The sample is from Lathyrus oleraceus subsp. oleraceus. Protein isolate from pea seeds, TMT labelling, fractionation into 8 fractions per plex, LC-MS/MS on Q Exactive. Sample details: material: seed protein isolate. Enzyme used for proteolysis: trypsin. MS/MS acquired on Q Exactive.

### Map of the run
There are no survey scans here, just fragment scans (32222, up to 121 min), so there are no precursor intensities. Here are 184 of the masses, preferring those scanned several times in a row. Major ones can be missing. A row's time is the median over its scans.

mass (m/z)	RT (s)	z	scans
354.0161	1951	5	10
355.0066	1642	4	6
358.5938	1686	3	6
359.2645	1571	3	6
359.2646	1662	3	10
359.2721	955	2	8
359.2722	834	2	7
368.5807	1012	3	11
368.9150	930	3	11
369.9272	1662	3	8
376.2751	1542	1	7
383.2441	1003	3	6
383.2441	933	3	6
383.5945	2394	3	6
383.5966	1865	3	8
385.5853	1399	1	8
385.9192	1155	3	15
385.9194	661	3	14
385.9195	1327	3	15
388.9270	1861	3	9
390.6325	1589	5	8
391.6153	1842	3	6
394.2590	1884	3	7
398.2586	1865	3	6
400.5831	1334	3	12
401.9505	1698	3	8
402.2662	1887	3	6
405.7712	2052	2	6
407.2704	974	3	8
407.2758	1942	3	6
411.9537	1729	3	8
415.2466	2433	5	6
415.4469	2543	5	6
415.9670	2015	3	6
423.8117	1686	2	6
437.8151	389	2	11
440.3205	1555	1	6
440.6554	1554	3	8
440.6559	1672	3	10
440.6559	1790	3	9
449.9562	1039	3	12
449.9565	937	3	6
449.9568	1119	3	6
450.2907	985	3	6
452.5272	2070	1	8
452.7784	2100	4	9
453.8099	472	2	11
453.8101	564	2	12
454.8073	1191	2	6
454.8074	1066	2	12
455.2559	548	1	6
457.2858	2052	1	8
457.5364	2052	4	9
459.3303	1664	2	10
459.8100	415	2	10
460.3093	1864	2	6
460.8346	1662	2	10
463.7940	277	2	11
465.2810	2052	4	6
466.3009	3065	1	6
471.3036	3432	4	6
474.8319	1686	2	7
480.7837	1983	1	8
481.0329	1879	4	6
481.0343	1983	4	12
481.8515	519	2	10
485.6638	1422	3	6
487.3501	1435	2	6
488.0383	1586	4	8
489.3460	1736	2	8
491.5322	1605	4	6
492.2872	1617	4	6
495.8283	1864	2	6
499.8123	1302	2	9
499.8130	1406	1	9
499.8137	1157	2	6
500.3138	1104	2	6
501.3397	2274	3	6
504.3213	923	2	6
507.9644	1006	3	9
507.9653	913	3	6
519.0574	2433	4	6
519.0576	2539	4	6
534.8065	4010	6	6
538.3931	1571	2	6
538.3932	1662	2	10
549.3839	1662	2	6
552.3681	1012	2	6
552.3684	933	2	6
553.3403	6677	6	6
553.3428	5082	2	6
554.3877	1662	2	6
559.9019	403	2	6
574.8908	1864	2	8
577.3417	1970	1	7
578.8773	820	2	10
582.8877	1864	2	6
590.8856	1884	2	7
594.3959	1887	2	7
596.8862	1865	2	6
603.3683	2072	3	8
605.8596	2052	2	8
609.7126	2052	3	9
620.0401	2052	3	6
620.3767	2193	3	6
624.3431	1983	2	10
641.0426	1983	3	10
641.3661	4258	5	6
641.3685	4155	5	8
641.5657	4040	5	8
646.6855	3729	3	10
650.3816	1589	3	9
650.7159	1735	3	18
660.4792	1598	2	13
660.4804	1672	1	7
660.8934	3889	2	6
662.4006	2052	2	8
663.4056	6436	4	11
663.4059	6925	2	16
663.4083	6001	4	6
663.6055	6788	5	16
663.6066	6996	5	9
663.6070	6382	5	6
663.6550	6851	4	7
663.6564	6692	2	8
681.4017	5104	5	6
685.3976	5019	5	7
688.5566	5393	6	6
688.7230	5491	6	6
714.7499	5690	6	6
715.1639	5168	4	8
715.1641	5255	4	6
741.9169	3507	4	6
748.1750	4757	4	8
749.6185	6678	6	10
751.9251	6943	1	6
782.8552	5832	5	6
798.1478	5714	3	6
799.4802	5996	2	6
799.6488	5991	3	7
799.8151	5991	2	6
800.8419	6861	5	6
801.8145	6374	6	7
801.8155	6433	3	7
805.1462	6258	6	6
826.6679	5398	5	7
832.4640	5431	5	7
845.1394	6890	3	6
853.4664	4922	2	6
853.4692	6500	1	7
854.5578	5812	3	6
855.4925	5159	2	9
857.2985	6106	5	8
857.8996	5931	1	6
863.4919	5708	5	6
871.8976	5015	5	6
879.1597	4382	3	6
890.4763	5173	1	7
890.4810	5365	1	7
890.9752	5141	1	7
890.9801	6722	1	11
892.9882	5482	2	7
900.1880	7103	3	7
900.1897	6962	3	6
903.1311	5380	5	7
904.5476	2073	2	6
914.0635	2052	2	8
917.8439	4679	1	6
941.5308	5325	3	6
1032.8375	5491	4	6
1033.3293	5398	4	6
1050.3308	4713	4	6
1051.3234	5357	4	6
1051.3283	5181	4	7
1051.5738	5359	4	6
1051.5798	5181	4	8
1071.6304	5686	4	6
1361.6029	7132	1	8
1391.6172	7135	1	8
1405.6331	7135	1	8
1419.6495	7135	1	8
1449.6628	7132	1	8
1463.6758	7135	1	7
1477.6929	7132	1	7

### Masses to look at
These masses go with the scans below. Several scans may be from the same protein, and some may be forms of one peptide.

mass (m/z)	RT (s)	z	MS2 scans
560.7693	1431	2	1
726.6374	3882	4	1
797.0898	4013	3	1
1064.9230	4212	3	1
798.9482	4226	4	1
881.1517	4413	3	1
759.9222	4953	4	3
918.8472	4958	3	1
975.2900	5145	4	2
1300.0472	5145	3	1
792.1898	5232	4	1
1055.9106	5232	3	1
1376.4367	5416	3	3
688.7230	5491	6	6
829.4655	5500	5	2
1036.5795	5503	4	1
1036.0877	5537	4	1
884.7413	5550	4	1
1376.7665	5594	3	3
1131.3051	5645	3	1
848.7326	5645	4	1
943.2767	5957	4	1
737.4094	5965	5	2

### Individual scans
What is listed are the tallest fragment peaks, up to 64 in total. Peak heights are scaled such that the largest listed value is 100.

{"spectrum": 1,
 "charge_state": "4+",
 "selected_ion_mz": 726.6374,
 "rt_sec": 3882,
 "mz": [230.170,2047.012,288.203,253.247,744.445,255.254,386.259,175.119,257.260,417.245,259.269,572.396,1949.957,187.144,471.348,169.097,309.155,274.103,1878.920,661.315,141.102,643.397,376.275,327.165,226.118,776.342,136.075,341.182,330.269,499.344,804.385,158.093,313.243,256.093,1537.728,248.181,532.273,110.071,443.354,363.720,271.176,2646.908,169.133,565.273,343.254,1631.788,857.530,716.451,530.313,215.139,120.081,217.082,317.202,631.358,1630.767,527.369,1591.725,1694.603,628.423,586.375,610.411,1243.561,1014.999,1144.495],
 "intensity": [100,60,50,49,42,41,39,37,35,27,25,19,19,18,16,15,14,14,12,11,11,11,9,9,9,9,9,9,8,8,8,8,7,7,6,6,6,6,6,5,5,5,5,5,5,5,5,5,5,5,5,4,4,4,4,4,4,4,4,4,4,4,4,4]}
Peak assignments: 175.119 y1 +R | 288.203 y2 +L | 417.245 y3 +E | 532.273 y4 +D | 661.315 y5 +E | 776.342 y6 +D | 804.385 y13²⁺ | 1878.920 y16 +GTI | 1949.957 y17 +A | 2047.012 y18 +P | 274.103 b3 +GDT | 744.445 b5 +IK(+229.16) | 857.530 b6 +L | 158.093 y1-NH3 | 271.176 y2-NH3 | 1144.495 y9-NH3 | 1243.561 y10-NH3 | 1014.999 y18-H2O²⁺ | 256.093 b3-H2O | 363.720 b5-H2O²⁺ | 716.451 a5 | 226.118 int(PAG) | 327.165 int(PAGT) | 572.396 int(TIK(+229.16)) | 136.075 imm(Y) | 230.170 cleaved tag
Possible peptides: {"GDTIK(+229.16)LPAGTIAYLVNRDDEDELR": "99%"}
Source protein: Cupin type-1 domain-containing protein (KIW84_050650, A0A9D5AEW2)

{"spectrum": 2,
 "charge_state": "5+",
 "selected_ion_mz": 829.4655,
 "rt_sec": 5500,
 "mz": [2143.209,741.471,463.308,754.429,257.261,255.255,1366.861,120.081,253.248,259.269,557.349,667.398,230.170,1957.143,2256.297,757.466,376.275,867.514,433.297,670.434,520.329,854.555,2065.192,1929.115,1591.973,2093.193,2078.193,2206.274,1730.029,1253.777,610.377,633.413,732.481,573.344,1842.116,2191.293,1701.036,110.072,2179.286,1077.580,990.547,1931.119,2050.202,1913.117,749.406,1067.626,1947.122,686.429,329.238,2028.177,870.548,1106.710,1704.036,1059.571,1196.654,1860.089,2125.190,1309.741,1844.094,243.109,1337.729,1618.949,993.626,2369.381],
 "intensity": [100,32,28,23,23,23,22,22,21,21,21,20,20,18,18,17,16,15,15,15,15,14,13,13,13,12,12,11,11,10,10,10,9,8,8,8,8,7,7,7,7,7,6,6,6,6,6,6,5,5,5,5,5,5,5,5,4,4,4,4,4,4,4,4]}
Peak assignments: no ion series assigned
Possible peptides: unknown

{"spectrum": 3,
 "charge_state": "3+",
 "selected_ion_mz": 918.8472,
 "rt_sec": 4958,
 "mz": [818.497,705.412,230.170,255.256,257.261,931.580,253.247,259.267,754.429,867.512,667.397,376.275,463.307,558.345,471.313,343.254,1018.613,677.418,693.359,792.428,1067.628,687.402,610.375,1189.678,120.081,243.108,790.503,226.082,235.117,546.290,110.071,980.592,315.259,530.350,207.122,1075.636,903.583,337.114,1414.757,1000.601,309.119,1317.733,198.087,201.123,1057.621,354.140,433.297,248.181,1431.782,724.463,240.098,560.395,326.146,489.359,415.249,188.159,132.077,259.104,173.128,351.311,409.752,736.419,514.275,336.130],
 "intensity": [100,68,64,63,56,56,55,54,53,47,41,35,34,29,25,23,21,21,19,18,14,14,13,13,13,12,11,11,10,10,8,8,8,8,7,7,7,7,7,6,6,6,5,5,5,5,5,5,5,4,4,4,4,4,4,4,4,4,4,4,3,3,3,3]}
Peak assignments: 376.275 y1 +K(+229.16) | 463.307 y2 +S | 610.375 y3 +F | 667.397 y4 +G | 754.429 y5 +S | 867.512 y6 +L | 980.592 y7 +I | 1067.628 y8 +S | 343.254 b1 +(+229.16)-I | 471.313 b2 +Q | 558.345 b3 +S | 705.412 b4 +F | 818.497 b5 +L | 931.580 b6 +L | 1018.613 b7 +S | 1075.636 b8 +G | 1189.678 b9 +N | 1317.733 b10 +Q | 1431.782 b11 +N | 736.419 y5-H2O | 687.402 b4-H2O | 1000.601 b7-H2O | 1057.621 b8-H2O | 1414.757 b11-NH3 | 315.259 a1 | 530.350 a3 | 677.418 a4 | 790.503 a5 | 903.583 a6 | 173.128 int(LS-CO) | 201.123 int(LS) | 243.108 int(NQ) | 259.104 int(SGN) | 120.081 imm(F) | 230.170 cleaved tag
Possible peptides: {"(+229.16)-IQSFLLSGNQNQQSILSGFSK(+229.16)": "50%", "(+229.16)-LQSFLLSGNQNQQSILSGFSK(+229.16)": "50%"}
Source protein: Cupin type-1 domain-containing protein (KIW84_050650, A0A9D5AEW2)

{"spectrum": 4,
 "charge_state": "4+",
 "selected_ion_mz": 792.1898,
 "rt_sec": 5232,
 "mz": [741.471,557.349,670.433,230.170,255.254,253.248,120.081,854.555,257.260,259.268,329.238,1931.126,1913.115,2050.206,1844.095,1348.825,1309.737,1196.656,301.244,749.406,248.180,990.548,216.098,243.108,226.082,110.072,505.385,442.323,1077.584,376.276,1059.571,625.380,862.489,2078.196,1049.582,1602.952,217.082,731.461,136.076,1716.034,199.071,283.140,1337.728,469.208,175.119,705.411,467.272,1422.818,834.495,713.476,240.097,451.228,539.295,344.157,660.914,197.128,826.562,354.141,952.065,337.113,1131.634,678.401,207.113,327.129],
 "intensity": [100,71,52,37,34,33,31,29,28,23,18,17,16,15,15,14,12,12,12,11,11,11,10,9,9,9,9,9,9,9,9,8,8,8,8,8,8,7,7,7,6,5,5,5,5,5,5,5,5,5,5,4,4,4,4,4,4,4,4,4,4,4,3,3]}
Peak assignments: 329.238 b1 +(+229.16)-V | 442.323 b2 +L | 557.349 b3 +D | 670.433 b4 +L | 741.471 b5 +A | 854.555 b6 +I | 660.914 b10²⁺ | 1602.952 b13 +PGQ | 1716.034 b14 +I | 1844.095 b15 +Q | 1931.126 b16 +S | 2078.196 b17 +F | 216.098 y2-H2O | 217.082 y2-NH3 | 344.157 y3-H2O | 1913.115 b16-H2O | 301.244 a1 | 713.476 a5 | 826.562 a6 | 2050.206 a17 | 197.128 int(PV) | 243.108 int(NQ) | 283.140 int(PGQ) | 467.272 int(PVNR) | 120.081 imm(F) | 230.170 cleaved tag
Possible peptides: {"(+229.16)-VLDLAIPVNRPGQIQSFLLSGNQNQQS": "45%", "(+229.16)-VLDLAIPVNRPGQLQSFLLSGNQNQQS": "45%"}
Source protein: Cupin type-1 domain-containing protein (KIW84_050650, A0A9D5AEW2)

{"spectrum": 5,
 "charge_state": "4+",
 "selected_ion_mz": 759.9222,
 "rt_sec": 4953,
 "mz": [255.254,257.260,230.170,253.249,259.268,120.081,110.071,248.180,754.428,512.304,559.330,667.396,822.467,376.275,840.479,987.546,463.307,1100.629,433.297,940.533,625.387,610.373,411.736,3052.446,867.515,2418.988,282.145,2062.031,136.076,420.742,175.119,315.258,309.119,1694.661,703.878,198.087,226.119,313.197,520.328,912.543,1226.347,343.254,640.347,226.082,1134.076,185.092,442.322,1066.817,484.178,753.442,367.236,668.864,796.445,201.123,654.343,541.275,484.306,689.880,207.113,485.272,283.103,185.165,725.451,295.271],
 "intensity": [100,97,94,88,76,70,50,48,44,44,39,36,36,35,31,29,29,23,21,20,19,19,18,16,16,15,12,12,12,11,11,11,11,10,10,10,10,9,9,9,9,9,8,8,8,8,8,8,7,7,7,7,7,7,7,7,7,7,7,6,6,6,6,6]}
Peak assignments: 376.275 y1 +K(+229.16) | 463.307 y2 +S | 610.373 y3 +F | 667.396 y4 +G | 754.428 y5 +S | 867.515 y6 +L | 512.304 b3 +(+229.16)-PGQ | 625.387 b4 +I | 753.442 b5 +Q | 840.479 b6 +S | 987.546 b7 +F | 1100.629 b8 +L | 822.467 b6-H2O | 484.306 a3 | 725.451 a5 | 120.081 imm(F) | 230.170 cleaved tag
Possible peptides: {"(+229.16)-PGQIQSFLLSGNQNQQSILSGFSK(+229.16)": "50%", "(+229.16)-PGQLQSFLLSGNQNQQSILSGFSK(+229.16)": "50%"}
Source protein: Cupin type-1 domain-containing protein (KIW84_050650, A0A9D5AEW2)

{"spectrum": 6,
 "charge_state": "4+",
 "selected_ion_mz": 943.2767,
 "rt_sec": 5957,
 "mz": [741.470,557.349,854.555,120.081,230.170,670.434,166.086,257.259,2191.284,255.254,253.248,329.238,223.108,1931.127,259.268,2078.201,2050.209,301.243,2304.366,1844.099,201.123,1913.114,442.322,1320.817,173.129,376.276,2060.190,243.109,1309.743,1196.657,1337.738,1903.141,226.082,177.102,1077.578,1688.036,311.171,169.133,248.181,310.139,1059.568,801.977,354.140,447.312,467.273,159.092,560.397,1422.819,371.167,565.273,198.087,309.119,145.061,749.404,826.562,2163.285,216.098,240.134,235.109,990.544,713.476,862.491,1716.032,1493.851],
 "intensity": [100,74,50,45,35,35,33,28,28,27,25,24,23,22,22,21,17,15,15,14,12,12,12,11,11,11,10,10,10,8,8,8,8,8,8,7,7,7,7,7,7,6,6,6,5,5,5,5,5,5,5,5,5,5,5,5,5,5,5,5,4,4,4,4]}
Peak assignments: 310.139 y3 +GFS | 329.238 b1 +(+229.16)-V | 442.322 b2 +L | 557.349 b3 +D | 670.434 b4 +L | 741.470 b5 +A | 854.555 b6 +I | 1320.817 b10 | 801.977 b13²⁺ +PGQ | 1716.032 b14 +I | 1844.099 b15 +Q | 1931.127 b16 +S | 2078.201 b17 +F | 2191.284 b18 +L | 2304.366 b19 +L | 235.109 y2-H2O | 1913.114 b16-H2O | 2060.190 b17-H2O | 301.243 a1 | 713.476 a5 | 826.562 a6 | 1688.036 a14 | 1903.141 a16 | 2050.209 a17 | 2163.285 a18 | 145.061 int(SG) | 173.129 int(LS-CO) | 198.087 int(QS-H2O) | 201.123 int(LS) | 216.098 int(QS) | 243.109 int(NQ) | 311.171 int(PVN) | 371.167 int(QNQ) | 467.273 int(PVNR) | 120.081 imm(F) | 230.170 cleaved tag
Possible peptides: {"(+229.16)-VLDLAIPVNRPGQIQSFLLSGNQNQQSILSGFS": "45%", "(+229.16)-VLDLAIPVNRPGQLQSFLLSGNQNQQSILSGFS": "45%"}
Source protein: Cupin type-1 domain-containing protein (KIW84_050650, A0A9D5AEW2)

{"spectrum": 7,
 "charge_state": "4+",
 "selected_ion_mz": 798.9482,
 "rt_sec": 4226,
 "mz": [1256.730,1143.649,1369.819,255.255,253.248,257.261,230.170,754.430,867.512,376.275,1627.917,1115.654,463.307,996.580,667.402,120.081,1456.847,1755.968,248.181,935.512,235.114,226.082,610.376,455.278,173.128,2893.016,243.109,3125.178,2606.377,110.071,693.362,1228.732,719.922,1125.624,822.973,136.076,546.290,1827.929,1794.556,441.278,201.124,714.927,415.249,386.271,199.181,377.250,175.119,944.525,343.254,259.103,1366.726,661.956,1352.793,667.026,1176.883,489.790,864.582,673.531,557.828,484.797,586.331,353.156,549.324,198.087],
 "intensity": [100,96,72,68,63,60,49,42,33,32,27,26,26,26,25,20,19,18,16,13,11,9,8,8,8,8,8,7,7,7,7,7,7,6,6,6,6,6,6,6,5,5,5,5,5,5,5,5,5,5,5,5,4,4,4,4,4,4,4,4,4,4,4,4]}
Peak assignments: 376.275 y1 +K(+229.16) | 463.307 y2 +S | 610.376 y3 +F | 667.402 y4 +G | 754.430 y5 +S | 867.512 y6 +L | 386.271 b1 +(+229.16)-R | 455.278 b6²⁺ | 996.580 b7 +S | 1143.649 b8 +F | 1256.730 b9 +L | 1369.819 b10 +L | 1456.847 b11 +S | 1627.917 b13 +GN | 1755.968 b14 +Q | 935.512 b15²⁺ +N | 489.790 b7-H2O²⁺ | 1352.793 b10-NH3 | 719.922 b11-H2O²⁺ | 1115.654 a8 | 1228.732 a9 | 173.128 int(LS-CO) | 201.124 int(LS) | 243.109 int(NQ) | 259.103 int(SGN) | 120.081 imm(F) | 230.170 cleaved tag
Possible peptides: {"(+229.16)-RPGQIQSFLLSGNQNQQSILSGFSK(+229.16)": "50%", "(+229.16)-RPGQLQSFLLSGNQNQQSILSGFSK(+229.16)": "50%"}
Source protein: Cupin type-1 domain-containing protein (KIW84_050650, A0A9D5AEW2)

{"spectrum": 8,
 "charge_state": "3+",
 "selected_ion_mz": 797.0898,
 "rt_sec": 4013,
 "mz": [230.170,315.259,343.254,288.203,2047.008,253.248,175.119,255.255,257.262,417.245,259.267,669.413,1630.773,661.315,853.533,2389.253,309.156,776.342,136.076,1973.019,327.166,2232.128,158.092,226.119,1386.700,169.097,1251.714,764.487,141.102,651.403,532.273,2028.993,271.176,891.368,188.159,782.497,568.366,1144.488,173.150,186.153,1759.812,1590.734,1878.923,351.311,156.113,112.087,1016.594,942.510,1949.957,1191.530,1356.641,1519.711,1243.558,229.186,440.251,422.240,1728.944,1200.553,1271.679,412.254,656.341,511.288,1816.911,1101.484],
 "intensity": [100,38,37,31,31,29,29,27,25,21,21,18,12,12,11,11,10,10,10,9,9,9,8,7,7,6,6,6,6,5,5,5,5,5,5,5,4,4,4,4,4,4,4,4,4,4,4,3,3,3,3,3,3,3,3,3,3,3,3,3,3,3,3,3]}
Relative to scan 1, the neutral mass is about 514.27 Da lighter. Shared peaks include that scan's y2, y3, y4, y5, y6, y16, y17 and y18. Shifted by that mass: scan 1's b6 to 343.254 (b1 here).
Peak assignments: 175.119 y1 +R | 288.203 y2 +L | 417.245 y3 +E | 532.273 y4 +D | 661.315 y5 +E | 776.342 y6 +D | 891.368 y7 +D | 1878.923 y16 | 1949.957 y17 +A | 2047.008 y18 +P | 343.254 b1 +(+229.16)-L | 568.366 b4 +PAG | 669.413 b5 +T | 782.497 b6 +I | 853.533 b7 +A | 1016.594 b8 +Y | 1728.944 b14 | 1973.019 b16 +ED | 158.092 y1-NH3 | 271.176 y2-NH3 | 1144.488 y9-NH3 | 1243.558 y10-NH3 | 1356.641 y11-NH3 | 1519.711 y12-NH3 | 1590.734 y13-NH3 | 2028.993 y18-H2O | 651.403 b5-H2O | 764.487 b6-H2O | 315.259 a1 | 2389.253 p | 141.102 int(PA-CO) | 169.097 int(PA) | 226.119 int(PAG) | 327.166 int(PAGT) | 440.251 int(PAGTI) | 511.288 int(PAGTIA) | 112.087 imm(R-NH3) | 136.076 imm(Y) | 230.170 cleaved tag
Possible peptides: {"(+229.16)-LPAGTIAYLVNRDDEDELR": "99%"}
Source protein: Cupin type-1 domain-containing protein (KIW84_050650, A0A9D5AEW2)

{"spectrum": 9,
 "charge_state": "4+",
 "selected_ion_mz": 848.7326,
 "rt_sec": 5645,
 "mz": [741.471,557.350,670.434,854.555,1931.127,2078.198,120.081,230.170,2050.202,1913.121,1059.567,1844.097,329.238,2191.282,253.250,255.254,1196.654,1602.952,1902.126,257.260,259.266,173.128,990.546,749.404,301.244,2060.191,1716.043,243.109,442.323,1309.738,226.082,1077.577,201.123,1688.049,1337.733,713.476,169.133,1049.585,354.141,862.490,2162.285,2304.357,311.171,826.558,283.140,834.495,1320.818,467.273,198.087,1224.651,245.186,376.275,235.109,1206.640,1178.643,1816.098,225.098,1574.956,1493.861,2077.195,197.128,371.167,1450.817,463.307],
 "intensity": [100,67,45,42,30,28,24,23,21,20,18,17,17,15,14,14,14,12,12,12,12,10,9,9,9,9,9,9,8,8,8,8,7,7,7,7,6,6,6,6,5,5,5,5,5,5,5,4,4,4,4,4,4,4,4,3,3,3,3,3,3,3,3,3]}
Peak assignments: 245.186 y2 +IL | 329.238 b1 +(+229.16)-V | 442.323 b2 +L | 557.350 b3 +D | 670.434 b4 +L | 741.471 b5 +A | 854.555 b6 +I | 1320.818 b10 | 1602.952 b13 +PGQ | 1716.043 b14 +I | 1844.097 b15 +Q | 1931.127 b16 +S | 2078.198 b17 +F | 2191.282 b18 +L | 2304.357 b19 +L | 1913.121 b16-H2O | 2060.191 b17-H2O | 301.244 a1 | 713.476 a5 | 826.558 a6 | 1574.956 a13 | 1688.049 a14 | 1816.098 a15 | 2050.202 a17 | 169.133 int(PV-CO) | 173.128 int(LS-CO) | 197.128 int(PV) | 201.123 int(LS) | 235.109 int(SF) | 243.109 int(NQ) | 283.140 int(PGQ) | 311.171 int(PVN) | 371.167 int(QNQ) | 467.273 int(PVNR) | 120.081 imm(F) | 230.170 cleaved tag
Possible peptides: {"(+229.16)-VLDLAIPVNRPGQIQSFLLSGNQNQQSIL": "50%", "(+229.16)-VLDLAIPVNRPGQLQSFLLSGNQNQQSIL": "50%"}
Source protein: Cupin type-1 domain-containing protein (KIW84_050650, A0A9D5AEW2)

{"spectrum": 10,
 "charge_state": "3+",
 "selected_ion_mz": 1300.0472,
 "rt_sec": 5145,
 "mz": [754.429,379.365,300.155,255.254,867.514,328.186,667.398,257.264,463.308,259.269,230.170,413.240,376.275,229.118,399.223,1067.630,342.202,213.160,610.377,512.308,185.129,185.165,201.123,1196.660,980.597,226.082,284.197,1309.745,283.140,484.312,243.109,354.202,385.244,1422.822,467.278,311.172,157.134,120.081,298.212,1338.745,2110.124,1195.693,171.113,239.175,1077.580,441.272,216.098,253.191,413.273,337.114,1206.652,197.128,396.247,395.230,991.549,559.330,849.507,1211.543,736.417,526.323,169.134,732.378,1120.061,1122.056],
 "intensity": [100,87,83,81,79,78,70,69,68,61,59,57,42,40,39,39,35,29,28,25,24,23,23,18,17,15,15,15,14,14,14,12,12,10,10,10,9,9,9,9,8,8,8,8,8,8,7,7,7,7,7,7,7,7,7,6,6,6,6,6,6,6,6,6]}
Peak assignments: 376.275 y1 +K(+229.16) | 463.308 y2 +S | 610.377 y3 +F | 667.398 y4 +G | 754.429 y5 +S | 867.514 y6 +L | 980.597 y7 +I | 1067.630 y8 +S | 1195.693 y9 +Q | 213.160 b2 +VL | 328.186 b3 +D | 441.272 b4 +L | 512.308 b5 +A | 736.417 y5-H2O | 849.507 y6-H2O | 185.165 a2 | 413.273 a4 | 484.312 a5 | 283.140 int(PGQ) | 298.212 int(LAI) | 300.155 int(DLA) | 311.172 int(PVN) | 342.202 int(LDL) | 413.240 int(LDLA) | 120.081 imm(F) | 230.170 cleaved tag
Possible peptides: {"VLDLAIPVNRPGQIQSFLLSGNQNQQSILSGFSK(+229.16)": "45%", "VLDLAIPVNRPGQLQSFLLSGNQNQQSILSGFSK(+229.16)": "45%"}
Source protein: Cupin type-1 domain-containing protein (KIW84_050650, A0A9D5AEW2)

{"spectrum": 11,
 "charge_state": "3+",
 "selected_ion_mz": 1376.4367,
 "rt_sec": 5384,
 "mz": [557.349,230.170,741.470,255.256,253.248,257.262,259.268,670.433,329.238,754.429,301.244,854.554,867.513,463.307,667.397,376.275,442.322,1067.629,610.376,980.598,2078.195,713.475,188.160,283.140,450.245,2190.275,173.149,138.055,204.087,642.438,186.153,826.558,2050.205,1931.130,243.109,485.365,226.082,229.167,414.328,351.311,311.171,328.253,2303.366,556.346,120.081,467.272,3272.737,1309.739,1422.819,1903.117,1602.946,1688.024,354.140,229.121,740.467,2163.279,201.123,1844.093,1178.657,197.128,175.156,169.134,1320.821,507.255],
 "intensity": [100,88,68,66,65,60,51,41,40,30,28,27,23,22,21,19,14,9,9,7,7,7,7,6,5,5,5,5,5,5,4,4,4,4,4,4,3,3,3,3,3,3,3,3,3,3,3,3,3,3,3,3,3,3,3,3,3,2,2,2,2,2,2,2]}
Peak assignments: 376.275 y1 +K(+229.16) | 463.307 y2 +S | 610.376 y3 +F | 667.397 y4 +G | 754.429 y5 +S | 867.513 y6 +L | 980.598 y7 +I | 1067.629 y8 +S | 329.238 b1 +(+229.16)-V | 442.322 b2 +L | 557.349 b3 +D | 670.433 b4 +L | 741.470 b5 +A | 854.554 b6 +I | 1320.821 b10 | 1602.946 b13 +PGQ | 1844.093 b15 +IQ | 1931.130 b16 +S | 2078.195 b17 +F | 1178.657 y9-NH3 | 301.244 a1 | 414.328 a2 | 642.438 a4 | 713.475 a5 | 826.558 a6 | 2050.205 a17 | 169.134 int(PV-CO) | 197.128 int(PV) | 201.123 int(LS) | 243.109 int(NQ) | 283.140 int(PGQ) | 311.171 int(PVN) | 467.272 int(PVNR) | 120.081 imm(F) | 230.170 cleaved tag
Possible peptides: {"(+229.16)-VLDLAIPVNRPGQIQSFLLSGNQNQQSILSGFSK(+229.16)": "50%", "(+229.16)-VLDLAIPVNRPGQLQSFLLSGNQNQQSILSGFSK(+229.16)": "50%"}
Source protein: Cupin type-1 domain-containing protein (KIW84_050650, A0A9D5AEW2)

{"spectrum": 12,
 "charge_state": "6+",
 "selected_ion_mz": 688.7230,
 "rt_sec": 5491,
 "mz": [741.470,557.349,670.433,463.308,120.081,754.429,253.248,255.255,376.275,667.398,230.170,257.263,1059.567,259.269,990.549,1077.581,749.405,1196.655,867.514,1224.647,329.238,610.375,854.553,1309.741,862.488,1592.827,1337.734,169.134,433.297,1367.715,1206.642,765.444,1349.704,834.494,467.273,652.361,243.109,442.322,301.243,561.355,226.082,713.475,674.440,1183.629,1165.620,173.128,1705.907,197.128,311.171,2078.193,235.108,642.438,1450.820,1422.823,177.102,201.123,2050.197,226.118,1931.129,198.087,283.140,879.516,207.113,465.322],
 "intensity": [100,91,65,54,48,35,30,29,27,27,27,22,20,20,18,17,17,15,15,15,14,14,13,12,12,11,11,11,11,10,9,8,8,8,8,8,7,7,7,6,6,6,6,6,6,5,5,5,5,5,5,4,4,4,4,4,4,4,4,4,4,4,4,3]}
Peak assignments: 376.275 y1 +K(+229.16) | 463.308 y2 +S | 610.375 y3 +F | 667.398 y4 +G | 754.429 y5 +S | 867.514 y6 +L | 1206.642 y20²⁺ | 1059.567 y27³⁺ | 329.238 b1 +(+229.16)-V | 442.322 b2 +L | 557.349 b3 +D | 670.433 b4 +L | 741.470 b5 +A | 854.553 b6 +I | 1931.129 b16 | 2078.193 b17 +F | 301.243 a1 | 642.438 a4 | 713.475 a5 | 2050.197 a17 | 169.134 int(PV-CO) | 173.128 int(LS-CO) | 197.128 int(PV) | 201.123 int(LS) | 207.113 int(SF-CO) | 235.108 int(SF) | 243.109 int(NQ) | 283.140 int(PGQ) | 311.171 int(PVN) | 467.273 int(PVNR) | 120.081 imm(F) | 230.170 cleaved tag
Possible peptides: {"(+229.16)-VLDLAIPVNRPGQIQSFLLSGNQNQQSILSGFSK(+229.16)": "45%", "(+229.16)-VLDLAIPVNRPGQLQSFLLSGNQNQQSILSGFSK(+229.16)": "45%"}
Source protein: Cupin type-1 domain-containing protein (KIW84_050650, A0A9D5AEW2)

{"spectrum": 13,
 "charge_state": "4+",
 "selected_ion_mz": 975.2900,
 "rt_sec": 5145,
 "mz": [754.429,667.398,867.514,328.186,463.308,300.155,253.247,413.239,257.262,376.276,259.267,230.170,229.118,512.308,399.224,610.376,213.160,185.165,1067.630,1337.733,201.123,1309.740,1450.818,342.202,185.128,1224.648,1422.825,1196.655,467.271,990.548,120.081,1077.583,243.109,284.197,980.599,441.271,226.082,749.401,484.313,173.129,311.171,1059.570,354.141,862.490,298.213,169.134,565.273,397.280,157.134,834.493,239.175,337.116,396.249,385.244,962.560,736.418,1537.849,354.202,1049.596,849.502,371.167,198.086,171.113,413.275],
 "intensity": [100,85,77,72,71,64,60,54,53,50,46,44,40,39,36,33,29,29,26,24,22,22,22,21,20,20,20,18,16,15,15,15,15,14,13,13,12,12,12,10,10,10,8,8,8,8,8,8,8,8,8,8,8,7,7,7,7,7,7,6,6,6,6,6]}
Peak assignments: 376.276 y1 +K(+229.16) | 463.308 y2 +S | 610.376 y3 +F | 667.398 y4 +G | 754.429 y5 +S | 867.514 y6 +L | 980.599 y7 +I | 1067.630 y8 +S | 1059.570 y27³⁺ | 213.160 b2 +VL | 328.186 b3 +D | 441.271 b4 +L | 512.308 b5 +A | 736.418 y5-H2O | 849.502 y6-H2O | 185.165 a2 | 413.275 a4 | 484.313 a5 | 157.134 int(LA-CO) | 173.129 int(LS-CO) | 185.128 int(LA) | 201.123 int(LS) | 229.118 int(LD) | 243.109 int(NQ) | 298.213 int(LAI) | 300.155 int(DLA) | 311.171 int(PVN) | 342.202 int(LDL) | 371.167 int(QNQ) | 413.239 int(LDLA) | 467.271 int(PVNR) | 120.081 imm(F) | 230.170 cleaved tag
Possible peptides: {"VLDLAIPVNRPGQIQSFLLSGNQNQQSILSGFSK(+229.16)": "45%", "VLDLAIPVNRPGQLQSFLLSGNQNQQSILSGFSK(+229.16)": "45%"}
Source protein: Cupin type-1 domain-containing protein (KIW84_050650, A0A9D5AEW2)

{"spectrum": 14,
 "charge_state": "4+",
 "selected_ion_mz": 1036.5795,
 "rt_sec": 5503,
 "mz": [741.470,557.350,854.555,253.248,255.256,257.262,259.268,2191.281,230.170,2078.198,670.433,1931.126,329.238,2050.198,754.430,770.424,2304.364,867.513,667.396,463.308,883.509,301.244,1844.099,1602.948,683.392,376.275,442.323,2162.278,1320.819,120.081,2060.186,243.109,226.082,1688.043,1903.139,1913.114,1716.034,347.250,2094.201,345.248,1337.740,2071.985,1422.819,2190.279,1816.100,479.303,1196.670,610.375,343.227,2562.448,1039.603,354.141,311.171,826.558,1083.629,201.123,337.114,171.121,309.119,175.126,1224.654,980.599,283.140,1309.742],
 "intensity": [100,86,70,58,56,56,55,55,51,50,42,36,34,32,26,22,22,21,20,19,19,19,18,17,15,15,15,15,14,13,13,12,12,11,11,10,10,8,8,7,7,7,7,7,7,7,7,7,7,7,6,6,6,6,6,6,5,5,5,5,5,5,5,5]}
Peak assignments: no ion series assigned
Possible peptides: unassigned

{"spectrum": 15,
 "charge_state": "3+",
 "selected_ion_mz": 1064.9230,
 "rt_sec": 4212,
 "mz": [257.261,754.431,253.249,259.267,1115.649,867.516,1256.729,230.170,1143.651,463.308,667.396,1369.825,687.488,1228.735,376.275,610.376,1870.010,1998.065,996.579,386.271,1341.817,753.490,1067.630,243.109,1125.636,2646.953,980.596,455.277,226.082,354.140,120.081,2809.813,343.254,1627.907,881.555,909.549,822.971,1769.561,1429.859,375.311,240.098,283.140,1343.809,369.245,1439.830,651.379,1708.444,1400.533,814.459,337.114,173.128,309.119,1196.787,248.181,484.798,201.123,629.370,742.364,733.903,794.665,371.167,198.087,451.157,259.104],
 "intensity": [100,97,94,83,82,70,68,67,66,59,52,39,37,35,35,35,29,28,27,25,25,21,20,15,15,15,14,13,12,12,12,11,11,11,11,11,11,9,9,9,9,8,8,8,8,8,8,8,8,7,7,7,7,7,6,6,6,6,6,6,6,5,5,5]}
Peak assignments: 376.275 y1 +K(+229.16) | 463.308 y2 +S | 610.376 y3 +F | 667.396 y4 +G | 754.431 y5 +S | 867.516 y6 +L | 980.596 y7 +I | 1067.630 y8 +S | 386.271 b1 +(+229.16)-R | 909.549 b6 | 455.277 b6²⁺ | 996.579 b7 +S | 1143.651 b8 +F | 1256.729 b9 +L | 1369.825 b10 +L | 1627.907 b13 +SGN | 814.459 b13²⁺ | 1870.010 b15 +QN | 1998.065 b16 +Q | 651.379 b4-NH3 | 1125.636 b8-H2O | 1439.830 b11-NH3 | 881.555 a6 | 1115.649 a8 | 1228.735 a9 | 1341.817 a10 | 173.128 int(LS-CO) | 201.123 int(LS) | 243.109 int(NQ) | 259.104 int(SGN) | 283.140 int(PGQ) | 371.167 int(QNQ) | 120.081 imm(F) | 230.170 cleaved tag
Possible peptides: {"(+229.16)-RPGQIQSFLLSGNQNQQSILSGFSK(+229.16)": "50%", "(+229.16)-RPGQLQSFLLSGNQNQQSILSGFSK(+229.16)": "50%"}
Source protein: Cupin type-1 domain-containing protein (KIW84_050650, A0A9D5AEW2)

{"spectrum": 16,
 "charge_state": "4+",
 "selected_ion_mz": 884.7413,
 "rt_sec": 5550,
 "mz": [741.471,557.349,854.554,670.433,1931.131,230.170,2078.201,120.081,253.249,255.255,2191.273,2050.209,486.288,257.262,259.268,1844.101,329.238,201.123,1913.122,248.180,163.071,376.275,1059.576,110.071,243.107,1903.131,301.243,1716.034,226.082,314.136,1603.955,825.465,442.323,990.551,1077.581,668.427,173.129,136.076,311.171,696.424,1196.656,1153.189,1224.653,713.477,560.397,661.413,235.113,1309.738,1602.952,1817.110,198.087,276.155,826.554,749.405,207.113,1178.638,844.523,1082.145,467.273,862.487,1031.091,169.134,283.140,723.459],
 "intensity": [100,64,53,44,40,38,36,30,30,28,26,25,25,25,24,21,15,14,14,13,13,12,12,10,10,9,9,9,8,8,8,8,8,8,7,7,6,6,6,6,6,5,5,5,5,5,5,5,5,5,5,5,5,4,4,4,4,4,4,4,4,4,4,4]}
Peak assignments: 163.071 y2 +SG | 276.155 y3 +L | 329.238 b1 +(+229.16)-V | 442.323 b2 +L | 557.349 b3 +D | 670.433 b4 +L | 741.471 b5 +A | 854.554 b6 +I | 1602.952 b13 | 1716.034 b14 +I | 1844.101 b15 +Q | 1931.131 b16 +S | 2078.201 b17 +F | 2191.273 b18 +L | 723.459 b5-H2O | 1913.122 b16-H2O | 1031.091 b17-NH3²⁺ | 301.243 a1 | 713.477 a5 | 826.554 a6 | 1903.131 a16 | 2050.209 a17 | 173.129 int(LS-CO) | 201.123 int(LS) | 243.107 int(NQ) | 283.140 int(PGQ) | 311.171 int(PVN) | 467.273 int(PVNR) | 120.081 imm(F) | 230.170 cleaved tag | 1603.955 b13 iso1
Possible peptides: {"(+229.16)-VLDLAIPVNRPGQIQSFLLSGNQNQQSILSG": "45%", "(+229.16)-VLDLAIPVNRPGQLQSFLLSGNQNQQSILSG": "45%"}
Source protein: Cupin type-1 domain-containing protein (KIW84_050650, A0A9D5AEW2)

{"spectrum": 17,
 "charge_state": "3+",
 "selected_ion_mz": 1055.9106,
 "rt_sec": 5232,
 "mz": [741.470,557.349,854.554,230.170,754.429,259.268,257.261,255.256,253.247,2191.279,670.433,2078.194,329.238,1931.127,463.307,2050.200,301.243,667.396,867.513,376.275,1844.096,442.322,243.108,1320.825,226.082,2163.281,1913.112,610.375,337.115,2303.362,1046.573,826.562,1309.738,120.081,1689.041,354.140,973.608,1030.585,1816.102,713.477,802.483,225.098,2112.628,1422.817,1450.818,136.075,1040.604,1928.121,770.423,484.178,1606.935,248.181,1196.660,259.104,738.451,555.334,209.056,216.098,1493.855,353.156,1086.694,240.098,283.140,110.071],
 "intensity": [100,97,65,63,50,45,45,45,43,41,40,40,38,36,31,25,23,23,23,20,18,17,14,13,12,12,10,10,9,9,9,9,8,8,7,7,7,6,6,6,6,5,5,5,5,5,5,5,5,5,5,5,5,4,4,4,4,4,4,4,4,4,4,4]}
Peak assignments: 329.238 b1 +(+229.16)-V | 442.322 b2 +L | 557.349 b3 +D | 670.433 b4 +L | 741.470 b5 +A | 854.554 b6 +I | 1320.825 b10 | 1844.096 b15 | 1931.127 b16 +S | 2078.194 b17 +F | 2191.279 b18 +L | 216.098 y2-H2O | 1913.112 b16-H2O | 301.243 a1 | 713.477 a5 | 826.562 a6 | 1816.102 a15 | 2050.200 a17 | 2163.281 a18 | 243.108 int(NQ) | 259.104 int(SGN) | 283.140 int(PGQ) | 120.081 imm(F) | 230.170 cleaved tag
Possible peptides: {"(+229.16)-VLDLAIPVNRPGQIQSFLLSGNQNQQS": "45%", "(+229.16)-VLDLAIPVNRPGQLQSFLLSGNQNQQS": "45%"}
Source protein: Cupin type-1 domain-containing protein (KIW84_050650, A0A9D5AEW2)

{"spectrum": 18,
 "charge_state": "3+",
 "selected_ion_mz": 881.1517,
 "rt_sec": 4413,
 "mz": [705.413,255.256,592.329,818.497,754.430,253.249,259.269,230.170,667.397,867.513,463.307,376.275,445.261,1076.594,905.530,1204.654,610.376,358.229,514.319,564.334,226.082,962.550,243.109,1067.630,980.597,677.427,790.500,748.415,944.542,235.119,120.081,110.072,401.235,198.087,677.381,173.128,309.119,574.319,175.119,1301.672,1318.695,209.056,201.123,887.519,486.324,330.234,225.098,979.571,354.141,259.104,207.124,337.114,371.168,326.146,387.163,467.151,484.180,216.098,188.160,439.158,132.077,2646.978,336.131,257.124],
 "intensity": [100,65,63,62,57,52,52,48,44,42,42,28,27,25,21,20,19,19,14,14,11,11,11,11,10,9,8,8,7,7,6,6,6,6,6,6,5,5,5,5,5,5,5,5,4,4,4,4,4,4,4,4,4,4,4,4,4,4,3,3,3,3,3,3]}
Peak assignments: 376.275 y1 +K(+229.16) | 463.307 y2 +S | 610.376 y3 +F | 667.397 y4 +G | 754.430 y5 +S | 867.513 y6 +L | 980.597 y7 +I | 1067.630 y8 +S | 358.229 b1 +(+229.16)-Q | 445.261 b2 +S | 592.329 b3 +F | 705.413 b4 +L | 818.497 b5 +L | 905.530 b6 +S | 962.550 b7 +G | 1076.594 b8 +N | 1204.654 b9 +Q | 1318.695 b10 +N | 574.319 b3-H2O | 887.519 b6-H2O | 944.542 b7-H2O | 1301.672 b10-NH3 | 330.234 a1 | 564.334 a3 | 790.500 a5 | 173.128 int(LS-CO) | 198.087 int(QS-H2O) | 201.123 int(LS) | 216.098 int(QS) | 243.109 int(NQ) | 257.124 int(QQ) | 259.104 int(SGN) | 371.168 int(QNQ) | 387.163 int(SGNQ) | 120.081 imm(F) | 230.170 cleaved tag
Possible peptides: {"(+229.16)-QSFLLSGNQNQQSILSGFSK(+229.16)": "99%"}
Source protein: Cupin type-1 domain-containing protein (KIW84_050650, A0A9D5AEW2)

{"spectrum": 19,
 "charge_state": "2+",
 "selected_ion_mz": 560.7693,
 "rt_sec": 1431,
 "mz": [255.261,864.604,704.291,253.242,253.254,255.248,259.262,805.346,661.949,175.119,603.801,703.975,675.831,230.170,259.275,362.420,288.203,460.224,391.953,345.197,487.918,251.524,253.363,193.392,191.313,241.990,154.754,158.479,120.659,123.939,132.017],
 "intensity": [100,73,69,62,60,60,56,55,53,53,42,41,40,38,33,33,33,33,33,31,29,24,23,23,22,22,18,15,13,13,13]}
Against scan 8, the neutral mass is about 1268.72 Da lighter. Recurring here: scan 8's y1 and y2. Shifted by that mass: scan 8's b14 to 460.224 (b2 here), b16 to 704.291 (b4 here).
Peak assignments: 175.119 y1 +R | 288.203 y2 +L | 345.197 b1 +(+229.16)-D | 460.224 b2 +D | 704.291 b4 +ED | 230.170 cleaved tag
Possible peptides: {"(+229.16)-DDEDELR": "95%"}
Source protein: Cupin type-1 domain-containing protein (KIW84_050650, A0A9D5AEW2)

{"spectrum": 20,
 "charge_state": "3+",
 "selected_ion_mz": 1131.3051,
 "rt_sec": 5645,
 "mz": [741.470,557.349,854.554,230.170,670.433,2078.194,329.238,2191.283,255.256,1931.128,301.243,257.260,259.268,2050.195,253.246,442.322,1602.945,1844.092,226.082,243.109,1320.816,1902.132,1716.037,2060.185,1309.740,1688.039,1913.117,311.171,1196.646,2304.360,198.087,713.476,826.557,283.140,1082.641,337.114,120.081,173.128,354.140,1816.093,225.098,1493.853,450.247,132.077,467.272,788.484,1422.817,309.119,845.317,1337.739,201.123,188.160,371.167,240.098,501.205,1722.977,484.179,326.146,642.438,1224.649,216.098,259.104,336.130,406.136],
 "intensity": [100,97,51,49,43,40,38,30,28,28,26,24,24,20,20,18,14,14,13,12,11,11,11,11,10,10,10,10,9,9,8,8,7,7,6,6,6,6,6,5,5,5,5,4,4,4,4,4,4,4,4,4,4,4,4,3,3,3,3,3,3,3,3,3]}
Peak assignments: 329.238 b1 +(+229.16)-V | 442.322 b2 +L | 557.349 b3 +D | 670.433 b4 +L | 741.470 b5 +A | 854.554 b6 +I | 1320.816 b10 | 1602.945 b13 +PGQ | 1716.037 b14 +I | 1844.092 b15 +Q | 1931.128 b16 +S | 2078.194 b17 +F | 2191.283 b18 +L | 2304.360 b19 +L | 1913.117 b16-H2O | 2060.185 b17-H2O | 301.243 a1 | 642.438 a4 | 713.476 a5 | 826.557 a6 | 1688.039 a14 | 1816.093 a15 | 2050.195 a17 | 173.128 int(LS-CO) | 198.087 int(QS-H2O) | 201.123 int(LS) | 216.098 int(QS) | 243.109 int(NQ) | 259.104 int(SGN) | 283.140 int(PGQ) | 311.171 int(PVN) | 371.167 int(QNQ) | 467.272 int(PVNR) | 120.081 imm(F) | 230.170 cleaved tag
Possible peptides: {"(+229.16)-VLDLAIPVNRPGQIQSFLLSGNQNQQSIL": "50%", "(+229.16)-VLDLAIPVNRPGQLQSFLLSGNQNQQSIL": "50%"}
Source protein: Cupin type-1 domain-containing protein (KIW84_050650, A0A9D5AEW2)

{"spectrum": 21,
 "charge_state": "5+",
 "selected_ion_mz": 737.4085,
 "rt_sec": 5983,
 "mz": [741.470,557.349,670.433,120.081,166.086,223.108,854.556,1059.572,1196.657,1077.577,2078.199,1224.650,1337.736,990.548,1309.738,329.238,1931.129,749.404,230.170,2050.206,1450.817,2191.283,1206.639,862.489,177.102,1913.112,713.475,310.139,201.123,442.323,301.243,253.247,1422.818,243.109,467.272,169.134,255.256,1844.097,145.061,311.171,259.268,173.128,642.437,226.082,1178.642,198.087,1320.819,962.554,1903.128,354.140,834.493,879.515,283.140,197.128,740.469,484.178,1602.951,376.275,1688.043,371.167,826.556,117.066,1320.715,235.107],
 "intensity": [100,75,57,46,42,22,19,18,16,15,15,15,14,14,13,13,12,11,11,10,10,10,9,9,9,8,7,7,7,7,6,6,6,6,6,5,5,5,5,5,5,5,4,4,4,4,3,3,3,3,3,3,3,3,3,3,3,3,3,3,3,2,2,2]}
Peak assignments: 166.086 y1 +F | 223.108 y2 +G | 310.139 y3 +S | 329.238 b1 +(+229.16)-V | 442.323 b2 +L | 557.349 b3 +D | 670.433 b4 +L | 741.470 b5 +A | 854.556 b6 +I | 1320.819 b10 | 1602.951 b13 +PGQ | 1844.097 b15 +IQ | 1931.129 b16 +S | 2078.199 b17 +F | 2191.283 b18 +L | 1913.112 b16-H2O | 301.243 a1 | 642.437 a4 | 713.475 a5 | 826.556 a6 | 1903.128 a16 | 2050.206 a17 | 117.066 int(SG-CO) | 145.061 int(SG) | 169.134 int(PV-CO) | 173.128 int(LS-CO) | 197.128 int(PV) | 201.123 int(LS) | 235.107 int(SF) | 243.109 int(NQ) | 283.140 int(PGQ) | 311.171 int(PVN) | 371.167 int(QNQ) | 467.272 int(PVNR) | 120.081 imm(F) | 230.170 cleaved tag
Possible peptides: {"(+229.16)-VLDLAIPVNRPGQIQSFLLSGNQNQQSILSGF": "45%", "(+229.16)-VLDLAIPVNRPGQLQSFLLSGNQNQQSILSGF": "45%"}
Source protein: Cupin type-1 domain-containing protein (KIW84_050650, A0A9D5AEW2)

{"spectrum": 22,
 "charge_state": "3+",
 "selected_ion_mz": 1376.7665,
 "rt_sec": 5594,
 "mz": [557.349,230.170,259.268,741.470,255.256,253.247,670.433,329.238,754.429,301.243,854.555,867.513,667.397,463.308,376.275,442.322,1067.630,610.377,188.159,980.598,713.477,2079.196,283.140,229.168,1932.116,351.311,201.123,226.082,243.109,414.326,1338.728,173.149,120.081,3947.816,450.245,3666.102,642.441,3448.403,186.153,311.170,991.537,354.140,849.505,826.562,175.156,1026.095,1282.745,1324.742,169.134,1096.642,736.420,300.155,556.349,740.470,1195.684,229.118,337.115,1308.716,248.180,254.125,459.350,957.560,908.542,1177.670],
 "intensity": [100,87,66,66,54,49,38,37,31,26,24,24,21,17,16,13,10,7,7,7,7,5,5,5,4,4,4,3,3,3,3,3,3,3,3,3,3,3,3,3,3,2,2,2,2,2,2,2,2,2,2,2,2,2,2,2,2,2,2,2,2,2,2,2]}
Peak assignments: 376.275 y1 +K(+229.16) | 463.308 y2 +S | 610.377 y3 +F | 667.397 y4 +G | 754.429 y5 +S | 867.513 y6 +L | 980.598 y7 +I | 1067.630 y8 +S | 1195.684 y9 +Q | 329.238 b1 +(+229.16)-V | 442.322 b2 +L | 557.349 b3 +D | 670.433 b4 +L | 741.470 b5 +A | 854.555 b6 +I | 1932.116 b16 | 2079.196 b17 +F | 1096.642 b18²⁺ +L | 736.420 y5-H2O | 849.505 y6-H2O | 1177.670 y9-H2O | 957.560 b16-H2O²⁺ | 301.243 a1 | 414.326 a2 | 642.441 a4 | 713.477 a5 | 826.562 a6 | 201.123 int(LS) | 229.118 int(LD) | 243.109 int(NQ) | 283.140 int(PGQ) | 300.155 int(DLA) | 120.081 imm(F) | 230.170 cleaved tag
Possible peptides: {"(+229.16)-VLDLAIPVN(+0.98)RPGQIQSFLLSGNQNQQSILSGFSK(+229.16)": "30%", "(+229.16)-VLDLAIPVNRPGQIQ(+0.98)SFLLSGNQNQQSILSGFSK(+229.16)": "20%", "(+229.16)-VLDLAIPVNRPGQ(+0.98)IQSFLLSGNQNQQSILSGFSK(+229.16)": "20%", "(+229.16)-VLDLAIPVNRPGQ(+0.98)LQSFLLSGNQNQQSILSGFSK(+229.16)": "20%"}
Source protein: Cupin type-1 domain-containing protein (KIW84_050650, A0A9D5AEW2)

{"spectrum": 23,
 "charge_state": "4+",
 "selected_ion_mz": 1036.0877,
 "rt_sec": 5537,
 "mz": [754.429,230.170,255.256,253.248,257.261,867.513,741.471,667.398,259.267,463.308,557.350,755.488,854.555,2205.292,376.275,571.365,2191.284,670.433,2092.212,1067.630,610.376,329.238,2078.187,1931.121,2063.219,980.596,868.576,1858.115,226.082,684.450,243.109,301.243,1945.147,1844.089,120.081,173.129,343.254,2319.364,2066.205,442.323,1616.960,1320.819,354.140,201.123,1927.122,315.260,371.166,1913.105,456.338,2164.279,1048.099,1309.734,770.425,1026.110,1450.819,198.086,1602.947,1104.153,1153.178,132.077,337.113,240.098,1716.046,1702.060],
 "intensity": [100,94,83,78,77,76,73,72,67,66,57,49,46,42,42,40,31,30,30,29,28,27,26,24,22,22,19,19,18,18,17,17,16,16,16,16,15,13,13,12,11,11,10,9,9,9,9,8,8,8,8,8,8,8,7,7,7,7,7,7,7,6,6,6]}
Peak assignments: no ion series assigned
Possible peptides: none found

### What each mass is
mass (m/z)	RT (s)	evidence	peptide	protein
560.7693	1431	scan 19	(+229.16)-DDEDELR	Cupin type-1 domain-containing protein (A0A9D5AEW2)
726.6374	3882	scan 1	GDTIK(+229.16)LPAGTIAYLVNRDDEDELR	Cupin type-1 domain-containing protein (A0A9D5AEW2)
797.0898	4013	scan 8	(+229.16)-LPAGTIAYLVNRDDEDELR	Cupin type-1 domain-containing protein (A0A9D5AEW2)
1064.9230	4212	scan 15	(+229.16)-RPGQIQSFLLSGNQNQQSILSGFSK(+229.16) (I or L uncertain)	Cupin type-1 domain-containing protein (A0A9D5AEW2)
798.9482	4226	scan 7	(+229.16)-RPGQIQSFLLSGNQNQQSILSGFSK(+229.16) (I or L uncertain)	Cupin type-1 domain-containing protein (A0A9D5AEW2)
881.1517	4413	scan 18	(+229.16)-QSFLLSGNQNQQSILSGFSK(+229.16)	Cupin type-1 domain-containing protein (A0A9D5AEW2)
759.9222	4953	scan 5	(+229.16)-PGQIQSFLLSGNQNQQSILSGFSK(+229.16) (I or L uncertain)	Cupin type-1 domain-containing protein (A0A9D5AEW2)
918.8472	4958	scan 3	(+229.16)-IQSFLLSGNQNQQSILSGFSK(+229.16) (I or L uncertain)	Cupin type-1 domain-containing protein (A0A9D5AEW2)
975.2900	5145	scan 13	VLDLAIPVNRPGQIQSFLLSGNQNQQSILSGFSK(+229.16) (I or L uncertain)	Cupin type-1 domain-containing protein (A0A9D5AEW2)
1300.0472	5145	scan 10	VLDLAIPVNRPGQIQSFLLSGNQNQQSILSGFSK(+229.16) (I or L uncertain)	Cupin type-1 domain-containing protein (A0A9D5AEW2)
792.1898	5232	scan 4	(+229.16)-VLDLAIPVNRPGQIQSFLLSGNQNQQS (I or L uncertain)	Cupin type-1 domain-containing protein (A0A9D5AEW2)
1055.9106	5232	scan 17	(+229.16)-VLDLAIPVNRPGQIQSFLLSGNQNQQS (I or L uncertain)	Cupin type-1 domain-containing protein (A0A9D5AEW2)
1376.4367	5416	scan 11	(+229.16)-VLDLAIPVNRPGQIQSFLLSGNQNQQSILSGFSK(+229.16) (I or L uncertain)	Cupin type-1 domain-containing protein (A0A9D5AEW2)
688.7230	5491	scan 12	(+229.16)-VLDLAIPVNRPGQIQSFLLSGNQNQQSILSGFSK(+229.16) (I or L uncertain)	Cupin type-1 domain-containing protein (A0A9D5AEW2)
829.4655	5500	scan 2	unassigned	-
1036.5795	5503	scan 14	unassigned	-
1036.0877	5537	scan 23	unassigned	-
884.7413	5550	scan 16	(+229.16)-VLDLAIPVNRPGQIQSFLLSGNQNQQSILSG (I or L uncertain)	Cupin type-1 domain-containing protein (A0A9D5AEW2)
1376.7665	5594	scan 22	(+229.16)-VLDLAIPVN(+0.98)RPGQIQSFLLSGNQNQQSILSGFSK(+229.16) (site uncertain)	Cupin type-1 domain-containing protein (A0A9D5AEW2)
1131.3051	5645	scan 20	(+229.16)-VLDLAIPVNRPGQIQSFLLSGNQNQQSIL (I or L uncertain)	Cupin type-1 domain-containing protein (A0A9D5AEW2)
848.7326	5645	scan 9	(+229.16)-VLDLAIPVNRPGQIQSFLLSGNQNQQSIL (I or L uncertain)	Cupin type-1 domain-containing protein (A0A9D5AEW2)
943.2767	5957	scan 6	(+229.16)-VLDLAIPVNRPGQIQSFLLSGNQNQQSILSGFS (I or L uncertain)	Cupin type-1 domain-containing protein (A0A9D5AEW2)
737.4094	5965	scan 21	(+229.16)-VLDLAIPVNRPGQIQSFLLSGNQNQQSILSGF (I or L uncertain)	Cupin type-1 domain-containing protein (A0A9D5AEW2)

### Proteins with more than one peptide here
- Scans 1, 3, 4, 5, 6, 7, 8, 9, 10, 11, 12, 13, 15, 16, 17, 18, 19, 20, 21 and 22: 13 peptides of Cupin type-1 domain-containing protein (KIW84_050650, A0A9D5AEW2). These scans cover residues 122-179 of its 463 residues.